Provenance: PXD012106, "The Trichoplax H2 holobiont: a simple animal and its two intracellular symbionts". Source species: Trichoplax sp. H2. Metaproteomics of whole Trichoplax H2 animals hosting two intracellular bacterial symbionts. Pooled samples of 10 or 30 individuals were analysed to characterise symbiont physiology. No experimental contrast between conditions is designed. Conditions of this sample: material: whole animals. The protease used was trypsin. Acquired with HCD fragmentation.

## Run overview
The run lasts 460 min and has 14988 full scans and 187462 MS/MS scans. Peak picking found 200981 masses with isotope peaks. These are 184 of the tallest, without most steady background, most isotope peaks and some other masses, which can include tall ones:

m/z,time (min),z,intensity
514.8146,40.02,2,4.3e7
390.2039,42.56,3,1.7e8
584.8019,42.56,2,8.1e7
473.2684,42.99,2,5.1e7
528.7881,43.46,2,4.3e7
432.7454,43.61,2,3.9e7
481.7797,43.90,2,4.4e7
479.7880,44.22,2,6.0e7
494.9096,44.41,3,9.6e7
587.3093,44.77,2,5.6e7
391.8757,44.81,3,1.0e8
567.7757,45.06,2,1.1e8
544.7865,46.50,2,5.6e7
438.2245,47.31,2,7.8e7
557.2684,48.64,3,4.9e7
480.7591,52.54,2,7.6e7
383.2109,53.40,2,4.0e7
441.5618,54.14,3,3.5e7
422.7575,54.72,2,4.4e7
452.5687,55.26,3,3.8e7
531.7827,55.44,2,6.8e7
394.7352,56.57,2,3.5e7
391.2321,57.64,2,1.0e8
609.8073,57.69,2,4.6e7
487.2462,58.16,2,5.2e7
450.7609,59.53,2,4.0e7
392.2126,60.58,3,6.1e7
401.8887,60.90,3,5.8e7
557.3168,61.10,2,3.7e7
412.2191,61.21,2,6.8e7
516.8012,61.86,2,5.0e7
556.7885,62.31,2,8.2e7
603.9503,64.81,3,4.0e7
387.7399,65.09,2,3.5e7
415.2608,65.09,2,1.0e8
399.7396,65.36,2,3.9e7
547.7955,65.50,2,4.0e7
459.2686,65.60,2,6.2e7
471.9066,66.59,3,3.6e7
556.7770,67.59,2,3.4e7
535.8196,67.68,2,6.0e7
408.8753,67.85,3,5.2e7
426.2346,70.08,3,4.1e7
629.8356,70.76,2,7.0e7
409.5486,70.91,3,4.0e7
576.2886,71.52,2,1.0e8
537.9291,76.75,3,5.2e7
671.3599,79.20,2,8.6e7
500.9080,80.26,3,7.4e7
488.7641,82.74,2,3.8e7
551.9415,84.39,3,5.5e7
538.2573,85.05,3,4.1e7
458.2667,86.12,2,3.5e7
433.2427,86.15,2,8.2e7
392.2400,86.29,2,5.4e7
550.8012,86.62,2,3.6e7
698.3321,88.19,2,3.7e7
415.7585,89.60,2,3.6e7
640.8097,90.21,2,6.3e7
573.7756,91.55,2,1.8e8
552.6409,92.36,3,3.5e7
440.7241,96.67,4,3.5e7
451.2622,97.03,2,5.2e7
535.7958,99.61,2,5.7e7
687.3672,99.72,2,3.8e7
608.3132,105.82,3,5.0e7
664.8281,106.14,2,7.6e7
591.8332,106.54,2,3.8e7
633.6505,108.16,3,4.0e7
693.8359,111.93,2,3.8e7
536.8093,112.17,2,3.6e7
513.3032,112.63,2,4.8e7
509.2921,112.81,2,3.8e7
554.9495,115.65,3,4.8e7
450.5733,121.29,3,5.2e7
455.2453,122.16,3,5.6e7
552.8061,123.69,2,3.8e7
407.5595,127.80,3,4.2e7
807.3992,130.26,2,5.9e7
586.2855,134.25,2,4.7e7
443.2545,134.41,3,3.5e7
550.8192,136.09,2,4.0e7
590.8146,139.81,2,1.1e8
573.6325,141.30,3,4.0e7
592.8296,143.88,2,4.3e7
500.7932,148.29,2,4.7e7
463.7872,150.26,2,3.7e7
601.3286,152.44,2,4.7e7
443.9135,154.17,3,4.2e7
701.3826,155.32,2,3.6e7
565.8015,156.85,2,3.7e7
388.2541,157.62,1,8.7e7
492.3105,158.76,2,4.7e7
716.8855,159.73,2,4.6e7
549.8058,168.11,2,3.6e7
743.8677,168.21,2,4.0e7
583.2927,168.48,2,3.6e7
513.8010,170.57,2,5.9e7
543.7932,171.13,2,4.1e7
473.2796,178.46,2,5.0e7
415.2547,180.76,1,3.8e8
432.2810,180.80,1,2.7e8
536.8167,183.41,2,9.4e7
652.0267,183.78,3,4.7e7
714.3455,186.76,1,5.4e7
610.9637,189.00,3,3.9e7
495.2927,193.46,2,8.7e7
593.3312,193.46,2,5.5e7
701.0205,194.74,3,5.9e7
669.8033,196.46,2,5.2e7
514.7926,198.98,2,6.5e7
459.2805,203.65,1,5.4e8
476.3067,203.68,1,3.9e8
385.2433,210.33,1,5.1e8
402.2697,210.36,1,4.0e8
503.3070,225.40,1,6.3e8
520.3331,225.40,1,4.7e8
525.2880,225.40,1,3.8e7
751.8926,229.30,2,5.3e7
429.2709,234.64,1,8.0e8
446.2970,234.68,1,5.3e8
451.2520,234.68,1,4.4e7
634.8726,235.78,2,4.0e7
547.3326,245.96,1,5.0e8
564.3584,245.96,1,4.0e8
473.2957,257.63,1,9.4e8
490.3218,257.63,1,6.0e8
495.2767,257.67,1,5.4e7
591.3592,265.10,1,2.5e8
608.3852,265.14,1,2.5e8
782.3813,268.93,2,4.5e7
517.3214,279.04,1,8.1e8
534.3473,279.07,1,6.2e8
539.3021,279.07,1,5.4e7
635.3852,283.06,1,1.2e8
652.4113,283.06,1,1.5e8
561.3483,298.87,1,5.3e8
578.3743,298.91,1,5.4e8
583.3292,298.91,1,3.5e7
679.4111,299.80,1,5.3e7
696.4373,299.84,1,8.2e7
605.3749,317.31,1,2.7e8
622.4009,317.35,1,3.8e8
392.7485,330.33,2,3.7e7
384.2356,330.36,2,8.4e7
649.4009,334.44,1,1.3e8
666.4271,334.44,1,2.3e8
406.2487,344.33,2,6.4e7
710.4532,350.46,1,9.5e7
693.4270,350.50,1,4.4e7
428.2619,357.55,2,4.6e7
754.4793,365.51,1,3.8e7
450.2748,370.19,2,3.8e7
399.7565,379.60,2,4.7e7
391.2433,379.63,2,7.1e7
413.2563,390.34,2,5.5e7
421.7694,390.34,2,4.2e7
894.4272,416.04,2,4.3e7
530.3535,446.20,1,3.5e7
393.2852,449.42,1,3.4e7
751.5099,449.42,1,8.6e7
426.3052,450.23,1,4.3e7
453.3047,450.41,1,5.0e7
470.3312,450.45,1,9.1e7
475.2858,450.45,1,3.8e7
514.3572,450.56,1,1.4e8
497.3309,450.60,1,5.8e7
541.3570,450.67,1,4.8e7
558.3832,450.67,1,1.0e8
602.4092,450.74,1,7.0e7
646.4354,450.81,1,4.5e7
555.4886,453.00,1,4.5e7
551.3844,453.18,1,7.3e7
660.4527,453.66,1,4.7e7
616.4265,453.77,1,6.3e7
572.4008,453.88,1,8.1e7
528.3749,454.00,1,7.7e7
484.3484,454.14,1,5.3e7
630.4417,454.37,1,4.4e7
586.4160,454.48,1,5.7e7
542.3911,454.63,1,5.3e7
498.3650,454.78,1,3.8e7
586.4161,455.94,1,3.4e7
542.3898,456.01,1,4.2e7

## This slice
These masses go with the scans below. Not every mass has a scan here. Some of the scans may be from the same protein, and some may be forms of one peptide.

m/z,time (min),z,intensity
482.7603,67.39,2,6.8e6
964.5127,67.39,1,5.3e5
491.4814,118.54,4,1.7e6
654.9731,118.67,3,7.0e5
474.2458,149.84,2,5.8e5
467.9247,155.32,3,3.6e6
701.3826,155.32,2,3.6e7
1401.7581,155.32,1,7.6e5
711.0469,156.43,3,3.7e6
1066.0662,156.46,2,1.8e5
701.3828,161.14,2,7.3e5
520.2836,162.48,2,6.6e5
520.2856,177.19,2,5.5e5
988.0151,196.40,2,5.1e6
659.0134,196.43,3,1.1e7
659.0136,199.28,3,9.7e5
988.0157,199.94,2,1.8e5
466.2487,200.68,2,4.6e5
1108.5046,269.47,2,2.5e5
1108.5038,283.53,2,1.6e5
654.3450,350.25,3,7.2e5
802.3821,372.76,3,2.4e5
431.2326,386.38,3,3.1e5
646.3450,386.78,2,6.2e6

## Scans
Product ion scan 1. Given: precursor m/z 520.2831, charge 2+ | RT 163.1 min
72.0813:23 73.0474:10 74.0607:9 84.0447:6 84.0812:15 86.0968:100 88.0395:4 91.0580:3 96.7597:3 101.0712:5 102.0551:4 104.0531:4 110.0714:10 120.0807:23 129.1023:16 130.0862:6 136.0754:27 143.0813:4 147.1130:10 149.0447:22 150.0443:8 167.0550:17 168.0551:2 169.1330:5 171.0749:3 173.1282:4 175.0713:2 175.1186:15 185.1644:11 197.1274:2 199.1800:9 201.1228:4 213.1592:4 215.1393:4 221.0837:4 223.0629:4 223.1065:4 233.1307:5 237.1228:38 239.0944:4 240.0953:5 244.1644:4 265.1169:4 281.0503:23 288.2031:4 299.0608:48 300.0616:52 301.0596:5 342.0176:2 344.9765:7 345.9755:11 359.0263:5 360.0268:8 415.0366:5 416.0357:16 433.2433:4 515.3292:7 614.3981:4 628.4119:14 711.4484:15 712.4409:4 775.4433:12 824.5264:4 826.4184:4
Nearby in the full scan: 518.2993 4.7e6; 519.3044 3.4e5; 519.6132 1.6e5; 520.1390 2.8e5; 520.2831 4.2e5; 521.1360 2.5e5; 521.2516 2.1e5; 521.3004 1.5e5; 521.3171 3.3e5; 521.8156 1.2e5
Leading candidate: TYM(ox)INLIR, probability 99%
Annotation: [(74.06, "a1"), (86.10, "imm(L/I)"), (104.05, "imm(M)"), (136.08, "imm(Y)"), (175.12, "y1"), (237.12, "a2"), (265.12, "b2"), (288.20, "y2"), (515.33, "y4"), (628.41, "y5"), (711.45, "y6-64"), (775.44, "y6")]

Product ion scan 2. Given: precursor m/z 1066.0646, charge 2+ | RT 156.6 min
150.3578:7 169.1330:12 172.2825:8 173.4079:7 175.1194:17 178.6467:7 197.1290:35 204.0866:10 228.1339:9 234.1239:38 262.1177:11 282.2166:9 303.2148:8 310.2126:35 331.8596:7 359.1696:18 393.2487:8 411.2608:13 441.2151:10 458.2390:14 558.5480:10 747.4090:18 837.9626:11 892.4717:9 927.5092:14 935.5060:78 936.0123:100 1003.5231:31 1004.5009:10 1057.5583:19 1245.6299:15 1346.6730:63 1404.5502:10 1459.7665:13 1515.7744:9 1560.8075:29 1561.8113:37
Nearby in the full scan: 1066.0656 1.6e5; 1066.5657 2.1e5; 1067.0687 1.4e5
Leading candidate: NFPVITITNQGAQGTASQKR, probability 99%
Annotation: [(169.13, "int PV-28"), (175.12, "y1"), (197.13, "int PV"), (234.12, "a2"), (262.12, "b2"), (303.21, "y2"), (310.21, "int PVI"), (359.17, "b3"), (411.26, "int PVIT"), (441.22, "b4-17"), (458.24, "b4"), (747.41, "y7"), (935.51, "y18^2"), (936.01, "y18^2 13C"), (1003.52, "y10"), (1057.56, "precursor-17^2"), (1245.63, "y12"), (1346.67, "y13"), (1459.77, "y14"), (1560.81, "y15"), (1561.81, "y15 13C")]

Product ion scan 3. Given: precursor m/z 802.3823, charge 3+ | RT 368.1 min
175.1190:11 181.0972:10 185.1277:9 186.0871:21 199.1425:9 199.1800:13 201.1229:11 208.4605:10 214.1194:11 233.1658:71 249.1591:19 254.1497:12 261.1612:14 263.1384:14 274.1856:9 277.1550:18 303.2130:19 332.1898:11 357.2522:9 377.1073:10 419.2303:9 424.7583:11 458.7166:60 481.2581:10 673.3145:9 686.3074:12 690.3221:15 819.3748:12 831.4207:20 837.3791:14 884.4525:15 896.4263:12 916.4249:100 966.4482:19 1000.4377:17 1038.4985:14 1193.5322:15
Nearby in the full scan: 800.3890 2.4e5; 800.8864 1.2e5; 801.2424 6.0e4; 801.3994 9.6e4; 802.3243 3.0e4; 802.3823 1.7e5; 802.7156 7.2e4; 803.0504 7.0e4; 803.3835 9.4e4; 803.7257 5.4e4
Leading candidate: ANVGQYGFYIVNYPETNWNR, probability 90%
Annotation: [(175.12, "y1"), (186.09, "b2"), (214.12, "int NV"), (249.16, "int YI-28"), (277.16, "int YI"), (458.72, "y7^2"), (690.32, "b7"), (819.37, "y6"), (837.38, "b8"), (916.42, "y7"), (1193.53, "y9")]

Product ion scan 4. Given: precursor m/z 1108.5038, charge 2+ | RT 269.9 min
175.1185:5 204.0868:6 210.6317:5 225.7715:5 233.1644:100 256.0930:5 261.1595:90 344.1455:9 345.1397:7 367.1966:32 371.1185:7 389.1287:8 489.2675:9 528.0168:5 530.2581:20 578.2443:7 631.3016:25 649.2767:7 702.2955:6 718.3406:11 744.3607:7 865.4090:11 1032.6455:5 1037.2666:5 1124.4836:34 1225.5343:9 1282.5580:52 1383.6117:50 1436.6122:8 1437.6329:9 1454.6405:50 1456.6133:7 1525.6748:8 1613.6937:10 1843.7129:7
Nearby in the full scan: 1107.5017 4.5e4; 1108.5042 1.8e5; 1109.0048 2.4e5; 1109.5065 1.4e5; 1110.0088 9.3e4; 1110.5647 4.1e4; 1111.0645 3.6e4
Leading candidate: FLIDDSAATGTGSDFSTYGYK, probability 99%
Annotation: [(233.16, "a2"), (261.16, "b2"), (344.15, "int IDD"), (345.14, "int DSAA"), (367.20, "y3"), (389.13, "int DDSA"), (489.27, "b4"), (530.26, "y4"), (631.30, "y5"), (718.34, "y6"), (744.36, "b7-18"), (865.41, "y7"), (1124.48, "y10"), (1225.53, "y11"), (1282.56, "y12"), (1383.61, "y13"), (1436.61, "y14-18"), (1437.63, "y14-17"), (1454.64, "y14"), (1525.67, "y15")]

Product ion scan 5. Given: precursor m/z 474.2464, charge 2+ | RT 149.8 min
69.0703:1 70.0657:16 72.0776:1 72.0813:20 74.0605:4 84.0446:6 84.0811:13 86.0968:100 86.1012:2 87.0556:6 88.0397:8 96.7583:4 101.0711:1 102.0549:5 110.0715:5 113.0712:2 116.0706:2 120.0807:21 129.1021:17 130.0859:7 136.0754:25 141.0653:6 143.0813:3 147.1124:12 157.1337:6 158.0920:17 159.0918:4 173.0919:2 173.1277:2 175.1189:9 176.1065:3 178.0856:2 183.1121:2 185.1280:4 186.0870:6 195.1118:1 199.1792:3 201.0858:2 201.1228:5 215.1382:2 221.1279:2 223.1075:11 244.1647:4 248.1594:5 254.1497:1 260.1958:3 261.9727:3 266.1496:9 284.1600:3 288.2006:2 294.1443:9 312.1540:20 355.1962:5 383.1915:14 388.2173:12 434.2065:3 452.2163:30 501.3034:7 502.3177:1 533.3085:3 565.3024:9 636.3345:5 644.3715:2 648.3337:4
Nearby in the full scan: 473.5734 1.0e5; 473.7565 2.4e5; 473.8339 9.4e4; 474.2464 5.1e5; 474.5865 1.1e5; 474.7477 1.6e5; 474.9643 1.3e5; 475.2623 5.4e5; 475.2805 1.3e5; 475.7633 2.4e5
Leading candidate: (pyro)-QSLALGM(ox)TK, probability 99%
Annotation: [(74.06, "imm(T)"), (84.04, "a1"), (84.08, "imm(K-17)"), (86.10, "imm(L/I)"), (101.07, "imm(Q)"), (129.10, "y1-18"), (130.09, "y1-17"), (147.11, "y1"), (157.13, "int LA-28"), (173.13, "int SL-28"), (183.11, "int SL-18"), (185.13, "int LA"), (201.12, "int SL"), (248.16, "y2"), (284.16, "a3"), (294.14, "b3-18"), (312.15, "b3"), (355.20, "a4"), (383.19, "b4"), (388.22, "y4-64"), (434.21, "y4-18"), (452.22, "y4"), (501.30, "y5-64"), (565.30, "y5"), (636.33, "y6")]

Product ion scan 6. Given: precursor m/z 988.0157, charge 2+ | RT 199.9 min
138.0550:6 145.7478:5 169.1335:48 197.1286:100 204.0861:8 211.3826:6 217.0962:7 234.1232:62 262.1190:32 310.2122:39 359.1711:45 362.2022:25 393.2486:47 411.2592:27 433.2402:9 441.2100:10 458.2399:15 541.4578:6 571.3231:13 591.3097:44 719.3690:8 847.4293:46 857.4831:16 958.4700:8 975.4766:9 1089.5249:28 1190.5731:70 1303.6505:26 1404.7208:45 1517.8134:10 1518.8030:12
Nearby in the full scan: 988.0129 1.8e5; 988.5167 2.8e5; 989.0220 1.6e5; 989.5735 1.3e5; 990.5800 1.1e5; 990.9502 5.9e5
Compared with scan 2, the neutral mass is about 156.10 Da lighter. The peaks in common include that scan's b2, b3 and b4. Shifted by that mass: scan 2's y7 to 591.31 (y6 here), y10 to 847.43 (y9 here), y12 to 1089.52 (y11 here), y13 to 1190.57 (y12 here), y14 to 1303.65 (y13 here).
Leading candidate: NFPVITITNQGAQGTASQK, probability 99%
Annotation: [(169.13, "int PV-28"), (197.13, "int PV"), (234.12, "a2"), (262.12, "b2"), (310.21, "int PVI"), (359.17, "b3"), (362.20, "y3"), (411.26, "int PVIT"), (433.24, "y4"), (441.21, "b4-17"), (458.24, "b4"), (571.32, "b5"), (591.31, "y6"), (719.37, "y7"), (847.43, "y9"), (958.47, "y10-17"), (975.48, "y10"), (1089.52, "y11"), (1190.57, "y12"), (1303.65, "y13"), (1404.72, "y14")]

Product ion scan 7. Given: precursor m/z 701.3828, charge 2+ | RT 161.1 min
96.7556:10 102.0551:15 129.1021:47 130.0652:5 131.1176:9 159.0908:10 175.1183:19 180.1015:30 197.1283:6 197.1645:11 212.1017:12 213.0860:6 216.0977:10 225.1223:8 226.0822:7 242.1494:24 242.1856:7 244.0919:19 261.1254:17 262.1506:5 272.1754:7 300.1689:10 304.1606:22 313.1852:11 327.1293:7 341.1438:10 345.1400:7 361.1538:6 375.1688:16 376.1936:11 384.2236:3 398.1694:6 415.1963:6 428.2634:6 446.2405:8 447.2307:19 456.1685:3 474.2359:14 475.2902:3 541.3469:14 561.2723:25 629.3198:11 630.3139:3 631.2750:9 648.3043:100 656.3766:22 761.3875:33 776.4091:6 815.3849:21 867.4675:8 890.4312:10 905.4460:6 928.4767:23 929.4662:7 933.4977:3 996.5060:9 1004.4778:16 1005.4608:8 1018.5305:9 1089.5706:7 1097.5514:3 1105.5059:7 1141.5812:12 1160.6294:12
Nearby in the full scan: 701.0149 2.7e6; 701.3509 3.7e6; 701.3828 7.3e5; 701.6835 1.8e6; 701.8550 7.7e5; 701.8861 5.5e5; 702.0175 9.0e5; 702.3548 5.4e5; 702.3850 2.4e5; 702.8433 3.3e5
Leading candidate: LQAALESDVNTLK, probability 90%
Annotation: [(102.06, "imm(E)"), (129.10, "y1-18"), (225.12, "b2-17"), (242.15, "b2"), (313.19, "b3"), (384.22, "b4"), (475.29, "y4"), (776.41, "y7"), (905.45, "y8"), (1018.53, "y9"), (1089.57, "y10"), (1160.63, "y11")]
Probably co-isolated: KIWLDPNETNEISNANSR/3 at m/z 701.01, with y1 175.12, b2 242.19, y2 262.15, y3 376.19, b3 428.26, y4 447.23, b4 541.35, y5 561.27, y6 648.30, b5 656.38, y7 761.39, b7 867.47, y8 890.43, b8 996.51, b9 1097.55

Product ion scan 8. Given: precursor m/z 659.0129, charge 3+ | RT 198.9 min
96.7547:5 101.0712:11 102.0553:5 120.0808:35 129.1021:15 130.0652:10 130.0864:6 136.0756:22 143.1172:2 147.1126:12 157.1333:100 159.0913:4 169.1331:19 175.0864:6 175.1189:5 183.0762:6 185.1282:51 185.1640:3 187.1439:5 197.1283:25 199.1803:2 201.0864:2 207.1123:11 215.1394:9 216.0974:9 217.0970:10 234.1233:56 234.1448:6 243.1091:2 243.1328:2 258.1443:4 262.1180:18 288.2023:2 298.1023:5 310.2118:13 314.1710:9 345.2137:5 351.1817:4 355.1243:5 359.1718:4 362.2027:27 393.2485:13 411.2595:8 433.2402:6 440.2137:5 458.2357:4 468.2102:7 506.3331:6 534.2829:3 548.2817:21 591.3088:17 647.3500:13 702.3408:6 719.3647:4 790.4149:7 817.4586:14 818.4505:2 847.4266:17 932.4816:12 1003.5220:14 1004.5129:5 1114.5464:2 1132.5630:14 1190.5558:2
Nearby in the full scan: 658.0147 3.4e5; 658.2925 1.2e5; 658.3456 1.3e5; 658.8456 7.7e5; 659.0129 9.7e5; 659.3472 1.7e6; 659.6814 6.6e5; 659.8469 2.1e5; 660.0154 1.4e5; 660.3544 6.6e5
The same neutral mass as scan 6, at another charge. The peaks in common include scan 6's b2, b3, b4, y3, y4, y6, y7 and y9.
Leading candidate: NFPVITITNQGAQGTASQK, probability 99%
Annotation: [(101.07, "imm(Q)"), (120.08, "imm(F)"), (129.10, "y1-18"), (130.09, "y1-17"), (147.11, "y1"), (234.12, "a2"), (258.14, "y2-17"), (262.12, "b2"), (310.21, "int PVI"), (351.18, "y7-18^2"), (359.17, "b3"), (362.20, "y3"), (411.26, "int PVIT"), (433.24, "y4"), (458.24, "b4"), (534.28, "y5"), (591.31, "y6"), (702.34, "y7-17"), (719.36, "y7"), (790.41, "y8"), (847.43, "y9")]
Probably co-isolated: AIEADGLVWGASK/2 at m/z 658.85, with b2 185.13, y2 234.14, b3 314.17, y5 548.28, y6 647.35, y8 817.46, y9 932.48, y10 1003.52, y11 1132.56

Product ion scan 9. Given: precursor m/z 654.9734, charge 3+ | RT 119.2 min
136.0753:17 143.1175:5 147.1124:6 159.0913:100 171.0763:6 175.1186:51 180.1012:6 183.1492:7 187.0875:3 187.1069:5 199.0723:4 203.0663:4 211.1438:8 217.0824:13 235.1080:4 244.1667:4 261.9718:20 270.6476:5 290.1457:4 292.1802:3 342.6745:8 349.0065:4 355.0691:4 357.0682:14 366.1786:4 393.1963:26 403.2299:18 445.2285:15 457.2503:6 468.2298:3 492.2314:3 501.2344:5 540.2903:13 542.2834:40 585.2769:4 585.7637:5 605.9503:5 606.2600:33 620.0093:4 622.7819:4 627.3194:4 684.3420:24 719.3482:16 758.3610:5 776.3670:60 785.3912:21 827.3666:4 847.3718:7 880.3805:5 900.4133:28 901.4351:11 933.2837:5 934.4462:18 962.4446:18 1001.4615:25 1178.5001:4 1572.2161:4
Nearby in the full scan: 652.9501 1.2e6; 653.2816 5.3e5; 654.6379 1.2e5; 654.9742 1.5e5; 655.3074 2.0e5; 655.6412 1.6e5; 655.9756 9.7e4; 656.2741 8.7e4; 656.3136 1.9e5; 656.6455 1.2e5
Leading candidate: GRYNDLGWTDTGSHLDR, probability 99%
Annotation: [(136.08, "imm(Y)"), (159.09, "imm(W)"), (175.12, "y1"), (199.07, "int TD-18"), (217.08, "int TD"), (270.65, "y4^2"), (290.15, "y2"), (342.67, "y6^2"), (366.18, "int HLD"), (393.20, "y7^2"), (403.23, "y3"), (492.23, "y9-18^2"), (501.23, "y9^2"), (540.29, "y4"), (585.76, "y10-17^2"), (606.26, "b5"), (622.78, "y11^2"), (627.32, "y5"), (684.34, "y6"), (719.35, "b6"), (758.36, "b7-18"), (776.37, "b7"), (785.39, "y7"), (900.41, "y8"), (934.45, "a8"), (962.44, "b8"), (1001.46, "y9")]

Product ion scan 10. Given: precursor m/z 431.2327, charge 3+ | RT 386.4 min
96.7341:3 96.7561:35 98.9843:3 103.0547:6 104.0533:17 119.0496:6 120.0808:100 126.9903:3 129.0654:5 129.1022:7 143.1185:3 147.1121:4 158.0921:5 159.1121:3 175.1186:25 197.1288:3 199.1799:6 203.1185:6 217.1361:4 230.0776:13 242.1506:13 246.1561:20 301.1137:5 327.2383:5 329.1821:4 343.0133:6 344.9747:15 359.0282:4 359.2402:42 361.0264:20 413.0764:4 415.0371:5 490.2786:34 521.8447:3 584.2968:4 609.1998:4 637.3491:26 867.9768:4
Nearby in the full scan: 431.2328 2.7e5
Leading candidate: AGLINDAFMLAR, probability 99%
Annotation: [(104.05, "imm(M)"), (120.08, "imm(F)"), (129.07, "b2"), (158.09, "y1-17"), (175.12, "y1"), (230.08, "int ND"), (242.15, "b3"), (246.16, "y2"), (301.11, "int NDA"), (359.24, "y3"), (490.28, "y4"), (584.30, "b6"), (637.35, "y5")]

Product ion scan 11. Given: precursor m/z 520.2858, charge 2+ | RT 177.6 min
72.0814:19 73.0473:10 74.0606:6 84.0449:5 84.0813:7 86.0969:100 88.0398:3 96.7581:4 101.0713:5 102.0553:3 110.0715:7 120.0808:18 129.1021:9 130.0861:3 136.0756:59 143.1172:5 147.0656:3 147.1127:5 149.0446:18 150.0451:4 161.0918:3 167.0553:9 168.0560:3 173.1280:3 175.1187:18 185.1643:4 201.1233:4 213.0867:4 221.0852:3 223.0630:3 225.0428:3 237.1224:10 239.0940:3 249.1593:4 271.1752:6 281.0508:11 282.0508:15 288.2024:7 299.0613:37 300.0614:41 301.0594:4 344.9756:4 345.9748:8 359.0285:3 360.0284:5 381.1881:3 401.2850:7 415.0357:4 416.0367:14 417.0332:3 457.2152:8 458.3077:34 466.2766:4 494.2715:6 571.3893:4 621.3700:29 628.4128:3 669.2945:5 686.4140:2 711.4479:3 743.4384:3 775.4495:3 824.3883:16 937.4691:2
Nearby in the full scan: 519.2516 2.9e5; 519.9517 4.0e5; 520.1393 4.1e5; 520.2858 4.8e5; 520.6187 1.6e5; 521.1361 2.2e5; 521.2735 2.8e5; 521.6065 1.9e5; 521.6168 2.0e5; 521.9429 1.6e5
Same precursor as scan 1, but 14 min later. Recurring here: that scan's y1, y2, y5 and y6.
Leading candidate: TYM(ox)INLIR, probability 99%
Annotation: [(74.06, "a1"), (86.10, "imm(L/I)"), (136.08, "imm(Y)"), (175.12, "y1"), (237.12, "a2"), (271.18, "y2-17"), (288.20, "y2"), (401.29, "y3"), (628.41, "y5"), (711.45, "y6-64"), (775.45, "y6")]
Probably co-isolated: VGSHITGGDIYGIIR/3 at m/z 519.95, with b4 381.19, y4 458.31, b5 494.27, y5 621.37, b9 824.39, b10 937.47

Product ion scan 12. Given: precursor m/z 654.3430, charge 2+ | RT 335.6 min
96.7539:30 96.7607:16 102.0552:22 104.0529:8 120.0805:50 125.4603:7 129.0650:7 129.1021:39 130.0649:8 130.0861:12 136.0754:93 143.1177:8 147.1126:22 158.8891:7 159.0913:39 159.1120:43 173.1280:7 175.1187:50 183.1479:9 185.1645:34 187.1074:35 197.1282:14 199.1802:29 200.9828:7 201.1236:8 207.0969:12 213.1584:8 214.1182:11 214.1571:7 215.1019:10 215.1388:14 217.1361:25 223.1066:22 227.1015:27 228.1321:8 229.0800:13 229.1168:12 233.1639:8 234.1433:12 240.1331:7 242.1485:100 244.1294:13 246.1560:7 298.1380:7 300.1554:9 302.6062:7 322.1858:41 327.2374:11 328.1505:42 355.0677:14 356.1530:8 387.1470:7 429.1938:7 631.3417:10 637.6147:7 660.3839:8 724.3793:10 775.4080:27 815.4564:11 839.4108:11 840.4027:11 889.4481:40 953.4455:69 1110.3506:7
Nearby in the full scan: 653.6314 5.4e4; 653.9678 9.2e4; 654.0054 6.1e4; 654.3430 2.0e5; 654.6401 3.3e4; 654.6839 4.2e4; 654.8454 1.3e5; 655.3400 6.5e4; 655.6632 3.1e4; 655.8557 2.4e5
Against scan 10, the neutral mass is about 16.00 Da heavier. Shared peaks include that scan's b2, b3, y1 and y2.
Leading candidate: AGLINDAFM(ox)LAR, probability 99%
Annotation: [(104.05, "imm(M)"), (120.08, "imm(F)"), (129.07, "b2"), (175.12, "y1"), (214.16, "a3"), (242.15, "b3"), (246.16, "y2"), (660.38, "y6-64"), (724.38, "y6"), (775.41, "y7-64"), (839.41, "y7"), (889.45, "y8-64"), (953.45, "y8")]

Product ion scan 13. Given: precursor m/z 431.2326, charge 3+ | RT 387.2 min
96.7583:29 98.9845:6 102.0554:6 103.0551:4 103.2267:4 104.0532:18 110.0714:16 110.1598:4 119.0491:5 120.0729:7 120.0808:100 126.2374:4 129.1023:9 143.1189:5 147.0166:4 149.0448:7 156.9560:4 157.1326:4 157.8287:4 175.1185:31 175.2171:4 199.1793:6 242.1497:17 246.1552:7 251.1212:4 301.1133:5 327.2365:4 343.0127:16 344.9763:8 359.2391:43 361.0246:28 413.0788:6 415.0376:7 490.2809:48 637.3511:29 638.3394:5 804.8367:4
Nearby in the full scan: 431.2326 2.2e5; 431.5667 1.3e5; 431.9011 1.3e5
The same precursor as scan 10. Shared peaks include scan 10's b3, y1, y2, y3, y4 and y5.
Leading candidate: AGLINDAFMLAR, probability 99%
Annotation: [(104.05, "imm(M)"), (120.08, "imm(F)"), (175.12, "y1"), (242.15, "b3"), (246.16, "y2"), (301.11, "int NDA"), (359.24, "y3"), (490.28, "y4"), (637.35, "y5")]

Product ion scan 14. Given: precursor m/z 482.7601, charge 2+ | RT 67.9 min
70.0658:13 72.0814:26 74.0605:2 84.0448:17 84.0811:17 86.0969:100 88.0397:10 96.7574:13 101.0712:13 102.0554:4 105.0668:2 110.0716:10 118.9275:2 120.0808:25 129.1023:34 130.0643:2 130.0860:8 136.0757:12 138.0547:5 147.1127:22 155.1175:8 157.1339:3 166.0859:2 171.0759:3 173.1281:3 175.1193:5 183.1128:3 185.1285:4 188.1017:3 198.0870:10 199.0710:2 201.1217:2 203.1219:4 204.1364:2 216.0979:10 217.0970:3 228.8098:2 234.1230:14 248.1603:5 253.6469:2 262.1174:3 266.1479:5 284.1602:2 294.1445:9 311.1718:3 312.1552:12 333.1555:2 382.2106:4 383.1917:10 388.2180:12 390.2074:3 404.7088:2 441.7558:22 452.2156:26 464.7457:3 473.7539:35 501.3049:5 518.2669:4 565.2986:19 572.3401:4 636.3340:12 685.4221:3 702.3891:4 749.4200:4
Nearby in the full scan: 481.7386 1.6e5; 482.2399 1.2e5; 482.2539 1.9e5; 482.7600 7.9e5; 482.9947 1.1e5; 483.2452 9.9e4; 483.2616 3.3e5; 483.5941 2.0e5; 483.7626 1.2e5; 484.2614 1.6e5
Compared with scan 5, this peptide measures about 17.03 Da heavier. The peaks in common include scan 5's y1, y2, y4, y5 and y6.
Leading candidate: QSLALGM(ox)TK, probability 99%
Annotation: [(74.06, "imm(T)"), (84.04, "imm(Q-17)"), (84.08, "imm(K-17)"), (86.10, "imm(L/I)"), (101.07, "a1"), (129.10, "y1-18"), (130.09, "y1-17"), (147.11, "y1"), (157.13, "int LA-28"), (173.13, "int SL-28"), (183.11, "int SL-18"), (185.13, "int LA"), (188.10, "a2"), (198.09, "b2-18"), (199.07, "b2-17"), (201.12, "int SL"), (216.10, "b2"), (248.16, "y2"), (311.17, "b3-18"), (312.16, "b3-17"), (382.21, "b4-18"), (383.19, "b4-17"), (388.22, "y4-64"), (452.22, "y4"), (473.75, "precursor-18^2"), (501.30, "y5-64"), (565.30, "y5"), (572.34, "y6-64"), (636.33, "y6"), (685.42, "y7-64"), (749.42, "y7")]

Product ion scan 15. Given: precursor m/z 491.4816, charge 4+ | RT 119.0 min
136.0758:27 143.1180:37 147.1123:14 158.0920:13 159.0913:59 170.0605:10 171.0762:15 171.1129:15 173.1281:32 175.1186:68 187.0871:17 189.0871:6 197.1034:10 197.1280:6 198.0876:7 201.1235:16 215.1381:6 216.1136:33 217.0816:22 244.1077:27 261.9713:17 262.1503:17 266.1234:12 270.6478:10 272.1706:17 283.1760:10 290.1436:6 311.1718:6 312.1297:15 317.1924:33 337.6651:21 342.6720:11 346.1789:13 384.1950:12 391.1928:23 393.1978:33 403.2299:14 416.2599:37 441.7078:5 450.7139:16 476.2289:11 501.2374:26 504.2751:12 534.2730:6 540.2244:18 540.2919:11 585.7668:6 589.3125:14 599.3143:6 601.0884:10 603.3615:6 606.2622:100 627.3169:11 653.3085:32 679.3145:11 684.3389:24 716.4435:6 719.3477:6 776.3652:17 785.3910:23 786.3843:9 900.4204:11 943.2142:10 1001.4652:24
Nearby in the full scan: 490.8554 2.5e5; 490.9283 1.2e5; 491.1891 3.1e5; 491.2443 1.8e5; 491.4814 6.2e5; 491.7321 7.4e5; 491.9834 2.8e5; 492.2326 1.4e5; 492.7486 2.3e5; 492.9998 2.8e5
Same neutral mass as scan 9, in a different charge state and at about the same time. Shared peaks include that scan's y5, y6, y6^2, y7, y7^2, y8, y9 and y9^2.
Leading candidate: GRYNDLGWTDTGSHLDR, probability 99%
Annotation: [(136.08, "imm(Y)"), (143.12, "int LG-28"), (158.09, "y1-17"), (159.09, "imm(W)"), (171.11, "int LG"), (175.12, "y1"), (189.09, "int TD-28"), (197.10, "b2-17"), (216.11, "int GW-28"), (217.08, "int TD"), (244.11, "int GW"), (270.65, "y4^2"), (290.14, "y2"), (342.67, "y6^2"), (384.20, "y7-18^2"), (393.20, "y7^2"), (403.23, "y3"), (441.71, "y8-18^2"), (450.71, "y8^2"), (501.24, "y9^2"), (540.29, "y4"), (585.77, "y10-17^2"), (606.26, "b5"), (627.32, "y5"), (684.34, "y6"), (719.35, "b6"), (776.37, "b7"), (785.39, "y7"), (900.42, "y8"), (1001.47, "y9")]

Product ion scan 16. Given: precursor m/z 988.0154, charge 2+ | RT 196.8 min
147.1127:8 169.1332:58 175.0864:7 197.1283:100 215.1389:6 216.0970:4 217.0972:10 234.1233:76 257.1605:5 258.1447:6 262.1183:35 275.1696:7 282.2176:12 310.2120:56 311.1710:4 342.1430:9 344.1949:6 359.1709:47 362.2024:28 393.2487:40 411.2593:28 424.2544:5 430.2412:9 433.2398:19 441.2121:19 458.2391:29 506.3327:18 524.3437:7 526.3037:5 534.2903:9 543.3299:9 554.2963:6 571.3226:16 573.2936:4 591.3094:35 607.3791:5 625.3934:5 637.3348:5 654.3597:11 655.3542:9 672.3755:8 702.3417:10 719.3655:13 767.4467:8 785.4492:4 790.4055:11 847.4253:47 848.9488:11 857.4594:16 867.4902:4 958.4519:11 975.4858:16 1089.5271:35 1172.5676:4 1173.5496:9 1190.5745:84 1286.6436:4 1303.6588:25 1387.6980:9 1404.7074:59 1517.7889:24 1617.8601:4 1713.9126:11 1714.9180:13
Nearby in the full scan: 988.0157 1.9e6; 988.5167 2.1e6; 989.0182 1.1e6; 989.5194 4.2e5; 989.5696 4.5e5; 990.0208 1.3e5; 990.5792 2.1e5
The same precursor as scan 6, but 3 min earlier. Recurring here: that scan's y6, y7, y9, y10, y11, y12, y13 and y14.
Leading candidate: NFPVITITNQGAQGTASQK, probability 99%
Annotation: [(147.11, "y1"), (169.13, "int PV-28"), (197.13, "int PV"), (215.14, "int IT"), (216.10, "int TN"), (234.12, "a2"), (257.16, "y2-18"), (258.14, "y2-17"), (262.12, "b2"), (275.17, "y2"), (310.21, "int PVI"), (342.14, "b3-17"), (344.19, "y3-18"), (359.17, "b3"), (362.20, "y3"), (411.26, "int PVIT"), (430.24, "a4"), (433.24, "y4"), (441.21, "b4-17"), (458.24, "b4"), (524.34, "int PVITI"), (534.29, "y5"), (543.33, "a5"), (554.30, "b5-17"), (571.32, "b5"), (573.29, "y6-18"), (591.31, "y6"), (625.39, "int PVITIT"), (654.36, "b6-18"), (672.38, "b6"), (702.34, "y7-17"), (719.37, "y7"), (767.45, "b7-18"), (785.45, "b7"), (790.41, "y8"), (847.43, "y9"), (848.95, "y17-17^2"), (857.46, "y17^2"), (958.45, "y10-17"), (975.49, "y10"), (1089.53, "y11"), (1172.57, "y12-18"), (1173.55, "y12-17"), (1190.57, "y12"), (1286.64, "y13-17"), (1303.66, "y13"), (1404.71, "y14"), (1517.79, "y15"), (1713.91, "y17"), (1714.92, "y17 13C")]

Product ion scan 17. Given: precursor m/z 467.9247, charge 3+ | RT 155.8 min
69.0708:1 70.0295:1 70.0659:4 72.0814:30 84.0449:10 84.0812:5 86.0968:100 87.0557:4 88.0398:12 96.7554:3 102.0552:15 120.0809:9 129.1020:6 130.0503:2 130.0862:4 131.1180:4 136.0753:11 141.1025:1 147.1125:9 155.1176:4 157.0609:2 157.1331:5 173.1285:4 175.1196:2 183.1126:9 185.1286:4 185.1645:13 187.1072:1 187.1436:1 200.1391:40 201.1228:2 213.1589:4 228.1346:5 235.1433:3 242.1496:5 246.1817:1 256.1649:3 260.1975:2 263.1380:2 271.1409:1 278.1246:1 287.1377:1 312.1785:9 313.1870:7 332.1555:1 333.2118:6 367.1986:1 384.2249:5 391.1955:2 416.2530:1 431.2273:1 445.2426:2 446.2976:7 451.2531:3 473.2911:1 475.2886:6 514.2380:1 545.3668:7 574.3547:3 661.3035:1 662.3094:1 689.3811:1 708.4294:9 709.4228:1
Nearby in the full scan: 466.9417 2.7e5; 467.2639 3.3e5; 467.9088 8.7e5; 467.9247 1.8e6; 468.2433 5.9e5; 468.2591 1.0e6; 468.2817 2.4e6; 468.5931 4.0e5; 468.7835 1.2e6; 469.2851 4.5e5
The same neutral mass as scan 7, in a different charge state, but 5 min earlier. Shared peaks include scan 7's b2, b3, b4 and y4.
Leading candidate: LQAALESDVNTLK, probability 99%
Annotation: [(72.08, "imm(V)"), (84.04, "imm(E-18)"), (84.08, "imm(K-17)"), (86.10, "imm(L/I)"), (87.06, "imm(N)"), (88.04, "imm(D)"), (102.06, "imm(E)"), (129.10, "y1-18"), (130.09, "y1-17"), (147.11, "y1"), (157.13, "int AL-28"), (185.13, "int AL"), (242.15, "b2"), (256.16, "int AAL"), (260.20, "y2"), (271.14, "int QAA"), (313.19, "b3"), (367.20, "b4-17"), (384.22, "b4"), (475.29, "y4"), (574.35, "y5"), (689.38, "y6")]
Probably co-isolated: NLYVISVK/2 at m/z 468.28, with b2 228.13, y2 246.18, y3 333.21, b3 391.20, y4 446.30, y5 545.37, y6 708.43

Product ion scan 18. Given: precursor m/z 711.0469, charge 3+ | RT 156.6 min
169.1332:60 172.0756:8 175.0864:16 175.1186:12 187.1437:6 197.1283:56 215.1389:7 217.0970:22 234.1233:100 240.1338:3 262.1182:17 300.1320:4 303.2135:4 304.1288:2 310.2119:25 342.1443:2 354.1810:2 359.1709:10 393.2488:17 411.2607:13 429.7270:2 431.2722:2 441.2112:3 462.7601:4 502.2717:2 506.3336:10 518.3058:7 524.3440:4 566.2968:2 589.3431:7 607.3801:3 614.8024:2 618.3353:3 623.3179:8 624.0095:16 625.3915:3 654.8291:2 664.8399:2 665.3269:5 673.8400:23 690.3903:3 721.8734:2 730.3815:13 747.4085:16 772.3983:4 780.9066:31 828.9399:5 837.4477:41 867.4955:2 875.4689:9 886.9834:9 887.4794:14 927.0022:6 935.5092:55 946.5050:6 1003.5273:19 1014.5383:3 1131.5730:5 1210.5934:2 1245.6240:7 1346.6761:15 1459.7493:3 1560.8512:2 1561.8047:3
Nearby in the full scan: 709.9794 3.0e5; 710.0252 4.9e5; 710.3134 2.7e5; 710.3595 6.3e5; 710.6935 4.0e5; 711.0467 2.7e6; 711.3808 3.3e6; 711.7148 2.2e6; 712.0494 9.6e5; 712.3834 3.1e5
Same neutral mass as scan 2, at another charge and at about the same time. Shared peaks include that scan's y1, y2, y7, y10, y12, y13, y14 and y18^2.
Leading candidate: NFPVITITNQGAQGTASQKR, probability 99%
Annotation: [(169.13, "int PV-28"), (175.12, "y1"), (187.14, "int IT-28"), (197.13, "int PV"), (215.14, "int IT"), (234.12, "a2"), (262.12, "b2"), (300.13, "int NQG"), (303.21, "y2"), (310.21, "int PVI"), (342.14, "b3-17"), (359.17, "b3"), (411.26, "int PVIT"), (429.73, "y8-17^2"), (431.27, "y3"), (441.21, "b4-17"), (502.27, "y10^2"), (518.31, "y4"), (524.34, "int PVITI"), (566.30, "y11^2"), (589.34, "y5"), (614.80, "y12-17^2"), (623.32, "y12^2"), (624.01, "y18^3"), (625.39, "int PVITIT"), (664.84, "y13-18^2"), (665.33, "y13-17^2"), (673.84, "y13^2"), (690.39, "y6"), (721.87, "y14-17^2"), (730.38, "y14^2"), (747.41, "y7"), (772.40, "y15-17^2"), (780.91, "y15^2"), (828.94, "y16-17^2"), (837.45, "y16^2"), (875.47, "y8"), (886.98, "y17^2"), (887.48, "y17^2 13C"), (927.00, "y18-17^2"), (935.51, "y18^2"), (946.51, "y9"), (1003.53, "y10"), (1245.62, "y12"), (1346.68, "y13"), (1459.75, "y14")]

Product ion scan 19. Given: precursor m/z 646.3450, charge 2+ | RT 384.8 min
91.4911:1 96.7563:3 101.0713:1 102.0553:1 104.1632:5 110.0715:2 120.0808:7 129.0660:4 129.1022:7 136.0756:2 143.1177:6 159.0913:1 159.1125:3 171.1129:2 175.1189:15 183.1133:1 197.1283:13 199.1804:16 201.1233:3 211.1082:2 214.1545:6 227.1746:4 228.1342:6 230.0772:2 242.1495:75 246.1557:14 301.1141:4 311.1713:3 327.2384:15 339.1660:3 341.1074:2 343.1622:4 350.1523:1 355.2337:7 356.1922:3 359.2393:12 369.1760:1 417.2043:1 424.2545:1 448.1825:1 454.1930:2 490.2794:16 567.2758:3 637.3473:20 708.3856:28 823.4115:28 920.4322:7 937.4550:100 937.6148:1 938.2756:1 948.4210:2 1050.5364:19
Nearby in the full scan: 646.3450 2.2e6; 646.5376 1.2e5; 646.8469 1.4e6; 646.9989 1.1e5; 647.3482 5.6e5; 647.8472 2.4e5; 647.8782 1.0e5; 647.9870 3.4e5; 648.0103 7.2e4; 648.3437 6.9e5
The same neutral mass as scan 13, in a different charge state, but 2 min earlier. The peaks in common include that scan's b3, y1, y2, y3, y4 and y5.
Leading candidate: AGLINDAFMLAR, probability 99%
Annotation: [(101.07, "a2"), (120.08, "imm(F)"), (129.07, "b2"), (143.12, "int GL-28"), (171.11, "int GL"), (175.12, "y1"), (199.18, "int LI-28"), (214.15, "a3"), (227.17, "int LI"), (228.13, "int IN"), (230.08, "int ND"), (242.15, "b3"), (246.16, "y2"), (301.11, "int NDA"), (327.24, "a4"), (343.16, "int IND"), (350.15, "int AFM"), (355.23, "b4"), (359.24, "y3"), (448.18, "int NDAF"), (490.28, "y4"), (567.28, "b6-17"), (637.35, "y5"), (708.39, "y6"), (823.41, "y7"), (920.43, "y8-17"), (937.46, "y8"), (1050.54, "y9")]

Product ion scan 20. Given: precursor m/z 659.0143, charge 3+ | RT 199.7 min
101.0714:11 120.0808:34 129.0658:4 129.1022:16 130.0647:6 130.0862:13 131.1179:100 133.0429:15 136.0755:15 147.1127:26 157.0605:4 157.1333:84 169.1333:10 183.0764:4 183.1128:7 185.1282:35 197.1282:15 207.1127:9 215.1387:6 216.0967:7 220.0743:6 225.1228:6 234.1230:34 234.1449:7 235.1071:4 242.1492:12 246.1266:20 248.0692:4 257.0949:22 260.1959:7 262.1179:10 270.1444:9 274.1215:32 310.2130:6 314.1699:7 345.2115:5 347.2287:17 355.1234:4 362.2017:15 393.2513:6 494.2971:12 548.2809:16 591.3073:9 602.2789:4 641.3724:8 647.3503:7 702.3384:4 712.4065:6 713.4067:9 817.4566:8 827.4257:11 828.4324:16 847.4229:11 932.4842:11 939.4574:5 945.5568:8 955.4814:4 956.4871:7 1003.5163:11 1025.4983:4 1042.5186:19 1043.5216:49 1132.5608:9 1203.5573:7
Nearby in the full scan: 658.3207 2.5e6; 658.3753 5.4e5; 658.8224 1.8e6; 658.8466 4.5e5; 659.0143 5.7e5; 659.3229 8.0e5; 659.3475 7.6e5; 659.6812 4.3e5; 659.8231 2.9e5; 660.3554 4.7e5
The same precursor as scan 8. Recurring here: scan 8's b2, y1, y3, y6 and y9.
Leading candidate: NFPVITITNQGAQGTASQK, probability 90%
Annotation: [(101.07, "imm(Q)"), (120.08, "imm(F)"), (129.10, "y1-18"), (130.09, "y1-17"), (147.11, "y1"), (234.12, "a2"), (262.12, "b2"), (362.20, "y3"), (591.31, "y6"), (702.34, "y7-17"), (847.42, "y9")]
Probably co-isolated: AIEADGLVWGASK/2 at m/z 658.85, with b2 185.13, y2 234.14, b3 314.17, y5 548.28, y6 647.35, y8 817.46, y9 932.48, b9 955.48, y10 1003.52, y11 1132.56

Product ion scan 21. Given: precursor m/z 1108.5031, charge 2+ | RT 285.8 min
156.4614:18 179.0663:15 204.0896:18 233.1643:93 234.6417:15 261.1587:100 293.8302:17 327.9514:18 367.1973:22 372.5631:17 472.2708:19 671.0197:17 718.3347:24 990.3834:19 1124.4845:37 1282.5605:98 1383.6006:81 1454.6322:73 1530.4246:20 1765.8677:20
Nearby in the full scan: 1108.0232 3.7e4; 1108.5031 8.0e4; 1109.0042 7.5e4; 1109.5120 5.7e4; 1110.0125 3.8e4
Same precursor as scan 4, but 16 min later. The peaks in common include scan 4's b2, y3, y6, y10, y12, y13 and y14.
Leading candidate: FLIDDSAATGTGSDFSTYGYK, probability 90%
Annotation: [(233.16, "a2"), (261.16, "b2"), (367.20, "y3"), (718.33, "y6"), (1124.48, "y10"), (1282.56, "y12"), (1383.60, "y13"), (1454.63, "y14")]

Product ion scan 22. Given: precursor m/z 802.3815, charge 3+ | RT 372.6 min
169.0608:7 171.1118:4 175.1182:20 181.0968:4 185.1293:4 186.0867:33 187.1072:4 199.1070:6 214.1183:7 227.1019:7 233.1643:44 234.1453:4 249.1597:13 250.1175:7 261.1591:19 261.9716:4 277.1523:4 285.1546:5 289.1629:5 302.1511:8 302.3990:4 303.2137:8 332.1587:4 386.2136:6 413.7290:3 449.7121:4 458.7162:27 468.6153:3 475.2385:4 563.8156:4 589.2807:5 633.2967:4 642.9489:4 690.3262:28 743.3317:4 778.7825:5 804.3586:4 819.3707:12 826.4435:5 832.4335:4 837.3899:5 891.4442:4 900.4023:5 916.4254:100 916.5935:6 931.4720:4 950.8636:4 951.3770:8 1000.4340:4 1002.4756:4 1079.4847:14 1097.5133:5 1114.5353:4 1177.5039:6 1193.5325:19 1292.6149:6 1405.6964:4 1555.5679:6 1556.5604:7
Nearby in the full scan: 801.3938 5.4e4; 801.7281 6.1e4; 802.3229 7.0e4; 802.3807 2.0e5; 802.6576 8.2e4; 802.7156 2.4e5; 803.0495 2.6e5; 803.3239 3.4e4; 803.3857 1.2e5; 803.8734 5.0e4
Same precursor as scan 3, but 4 min later. Shared peaks include scan 3's b2, b7, b8, y1, y6, y7, y7^2 and y9.
Leading candidate: ANVGQYGFYIVNYPETNWNR, probability 99%
Annotation: [(169.06, "b2-17"), (175.12, "y1"), (186.09, "b2"), (199.11, "int PE-28"), (214.12, "int NV"), (227.10, "int PE"), (249.16, "int YI-28"), (277.15, "int YI"), (285.15, "b3"), (289.16, "y2"), (449.71, "y7-18^2"), (458.72, "y7^2"), (475.24, "y3"), (589.28, "y4"), (633.30, "b6"), (690.33, "b7"), (819.37, "y6"), (837.39, "b8"), (916.43, "y7"), (1079.48, "y8"), (1193.53, "y9"), (1292.61, "y10"), (1405.70, "y11")]

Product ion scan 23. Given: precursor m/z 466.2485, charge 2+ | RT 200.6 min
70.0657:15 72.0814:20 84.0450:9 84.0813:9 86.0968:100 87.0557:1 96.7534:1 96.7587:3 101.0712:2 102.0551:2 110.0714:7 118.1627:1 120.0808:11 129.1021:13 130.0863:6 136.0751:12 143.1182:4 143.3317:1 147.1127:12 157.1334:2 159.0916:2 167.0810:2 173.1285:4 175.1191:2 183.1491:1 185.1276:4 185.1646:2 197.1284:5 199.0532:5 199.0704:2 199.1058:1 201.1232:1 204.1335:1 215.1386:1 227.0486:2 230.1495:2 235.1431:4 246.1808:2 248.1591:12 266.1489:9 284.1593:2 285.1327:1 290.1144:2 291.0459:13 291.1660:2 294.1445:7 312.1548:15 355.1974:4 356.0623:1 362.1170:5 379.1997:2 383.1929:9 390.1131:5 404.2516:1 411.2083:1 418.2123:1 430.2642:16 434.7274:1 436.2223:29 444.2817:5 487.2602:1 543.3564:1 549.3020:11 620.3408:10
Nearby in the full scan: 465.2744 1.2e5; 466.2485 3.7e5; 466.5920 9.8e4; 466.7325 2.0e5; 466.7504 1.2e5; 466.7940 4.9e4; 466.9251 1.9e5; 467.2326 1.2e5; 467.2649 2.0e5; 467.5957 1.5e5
Against scan 5, this peptide measures about 16.00 Da lighter. Recurring here: that scan's b3, b4, y1 and y2. Shifted by that mass: that scan's y4 to 436.22, y5 to 549.30, y6 to 620.34.
Leading candidate: (pyro)-QSLALGMTK, probability 99%
Annotation: [(84.05, "a1"), (84.08, "imm(K-17)"), (86.10, "imm(L/I)"), (101.07, "imm(Q)"), (129.10, "y1-18"), (130.09, "y1-17"), (147.11, "y1"), (157.13, "int LA-28"), (173.13, "int SL-28"), (185.13, "int LA"), (199.07, "b2"), (201.12, "int SL"), (230.15, "y2-18"), (248.16, "y2"), (266.15, "y5-18^2"), (284.16, "a3"), (290.11, "int GMT"), (294.14, "b3-18"), (312.15, "b3"), (355.20, "a4"), (379.20, "y3"), (383.19, "b4"), (418.21, "y4-18"), (436.22, "y4"), (549.30, "y5"), (620.34, "y6")]

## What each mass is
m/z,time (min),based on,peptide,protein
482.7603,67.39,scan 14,QSLALGM(ox)TK,Aminopeptidase (B3S7T8)
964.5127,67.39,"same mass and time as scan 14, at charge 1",QSLALGM(ox)TK,Aminopeptidase (B3S7T8)
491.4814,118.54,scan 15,GRYNDLGWTDTGSHLDR,Aminopeptidase (B3S7T8)
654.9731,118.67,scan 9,GRYNDLGWTDTGSHLDR,Aminopeptidase (B3S7T8)
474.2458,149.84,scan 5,(pyro)-QSLALGM(ox)TK,Aminopeptidase (B3S7T8)
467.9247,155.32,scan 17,LQAALESDVNTLK,Aminopeptidase (B3S7T8)
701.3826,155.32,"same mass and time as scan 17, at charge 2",LQAALESDVNTLK,Aminopeptidase (B3S7T8)
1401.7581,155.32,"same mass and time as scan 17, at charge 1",LQAALESDVNTLK,Aminopeptidase (B3S7T8)
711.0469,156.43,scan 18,NFPVITITNQGAQGTASQKR,Aminopeptidase (B3S7T8)
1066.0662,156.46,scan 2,NFPVITITNQGAQGTASQKR,Aminopeptidase (B3S7T8)
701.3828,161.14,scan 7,LQAALESDVNTLK,Aminopeptidase (B3S7T8)
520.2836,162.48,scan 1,TYM(ox)INLIR,Aminopeptidase (B3S7T8)
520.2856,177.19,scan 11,TYM(ox)INLIR,Aminopeptidase (B3S7T8)
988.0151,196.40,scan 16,NFPVITITNQGAQGTASQK,Aminopeptidase (B3S7T8)
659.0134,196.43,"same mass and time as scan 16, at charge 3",NFPVITITNQGAQGTASQK,Aminopeptidase (B3S7T8)
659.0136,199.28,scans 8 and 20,NFPVITITNQGAQGTASQK,Aminopeptidase (B3S7T8)
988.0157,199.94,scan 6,NFPVITITNQGAQGTASQK,Aminopeptidase (B3S7T8)
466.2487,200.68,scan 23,(pyro)-QSLALGMTK,Aminopeptidase (B3S7T8)
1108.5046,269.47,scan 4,FLIDDSAATGTGSDFSTYGYK,Aminopeptidase (B3S7T8)
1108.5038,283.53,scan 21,FLIDDSAATGTGSDFSTYGYK,Aminopeptidase (B3S7T8)
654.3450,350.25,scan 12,AGLINDAFM(ox)LAR,Aminopeptidase (B3S7T8)
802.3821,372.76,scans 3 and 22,ANVGQYGFYIVNYPETNWNR,Aminopeptidase (B3S7T8)
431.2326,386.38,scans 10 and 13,AGLINDAFMLAR,Aminopeptidase (B3S7T8)
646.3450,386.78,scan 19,AGLINDAFMLAR,Aminopeptidase (B3S7T8)

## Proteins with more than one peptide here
- Scans 1, 2, 3, 4, 5, 6, 7, 8, 9, 10, 11, 12, 13, 14, 15, 16, 17, 18, 19, 20, 21, 22 and 23: 9 peptides of Aminopeptidase (TRIADDRAFT_36517, B3S7T8, Trichoplax adhaerens). These scans cover residues 460-500, 538-570, 575-586, 592-600 and 636-660 of its 874 residues.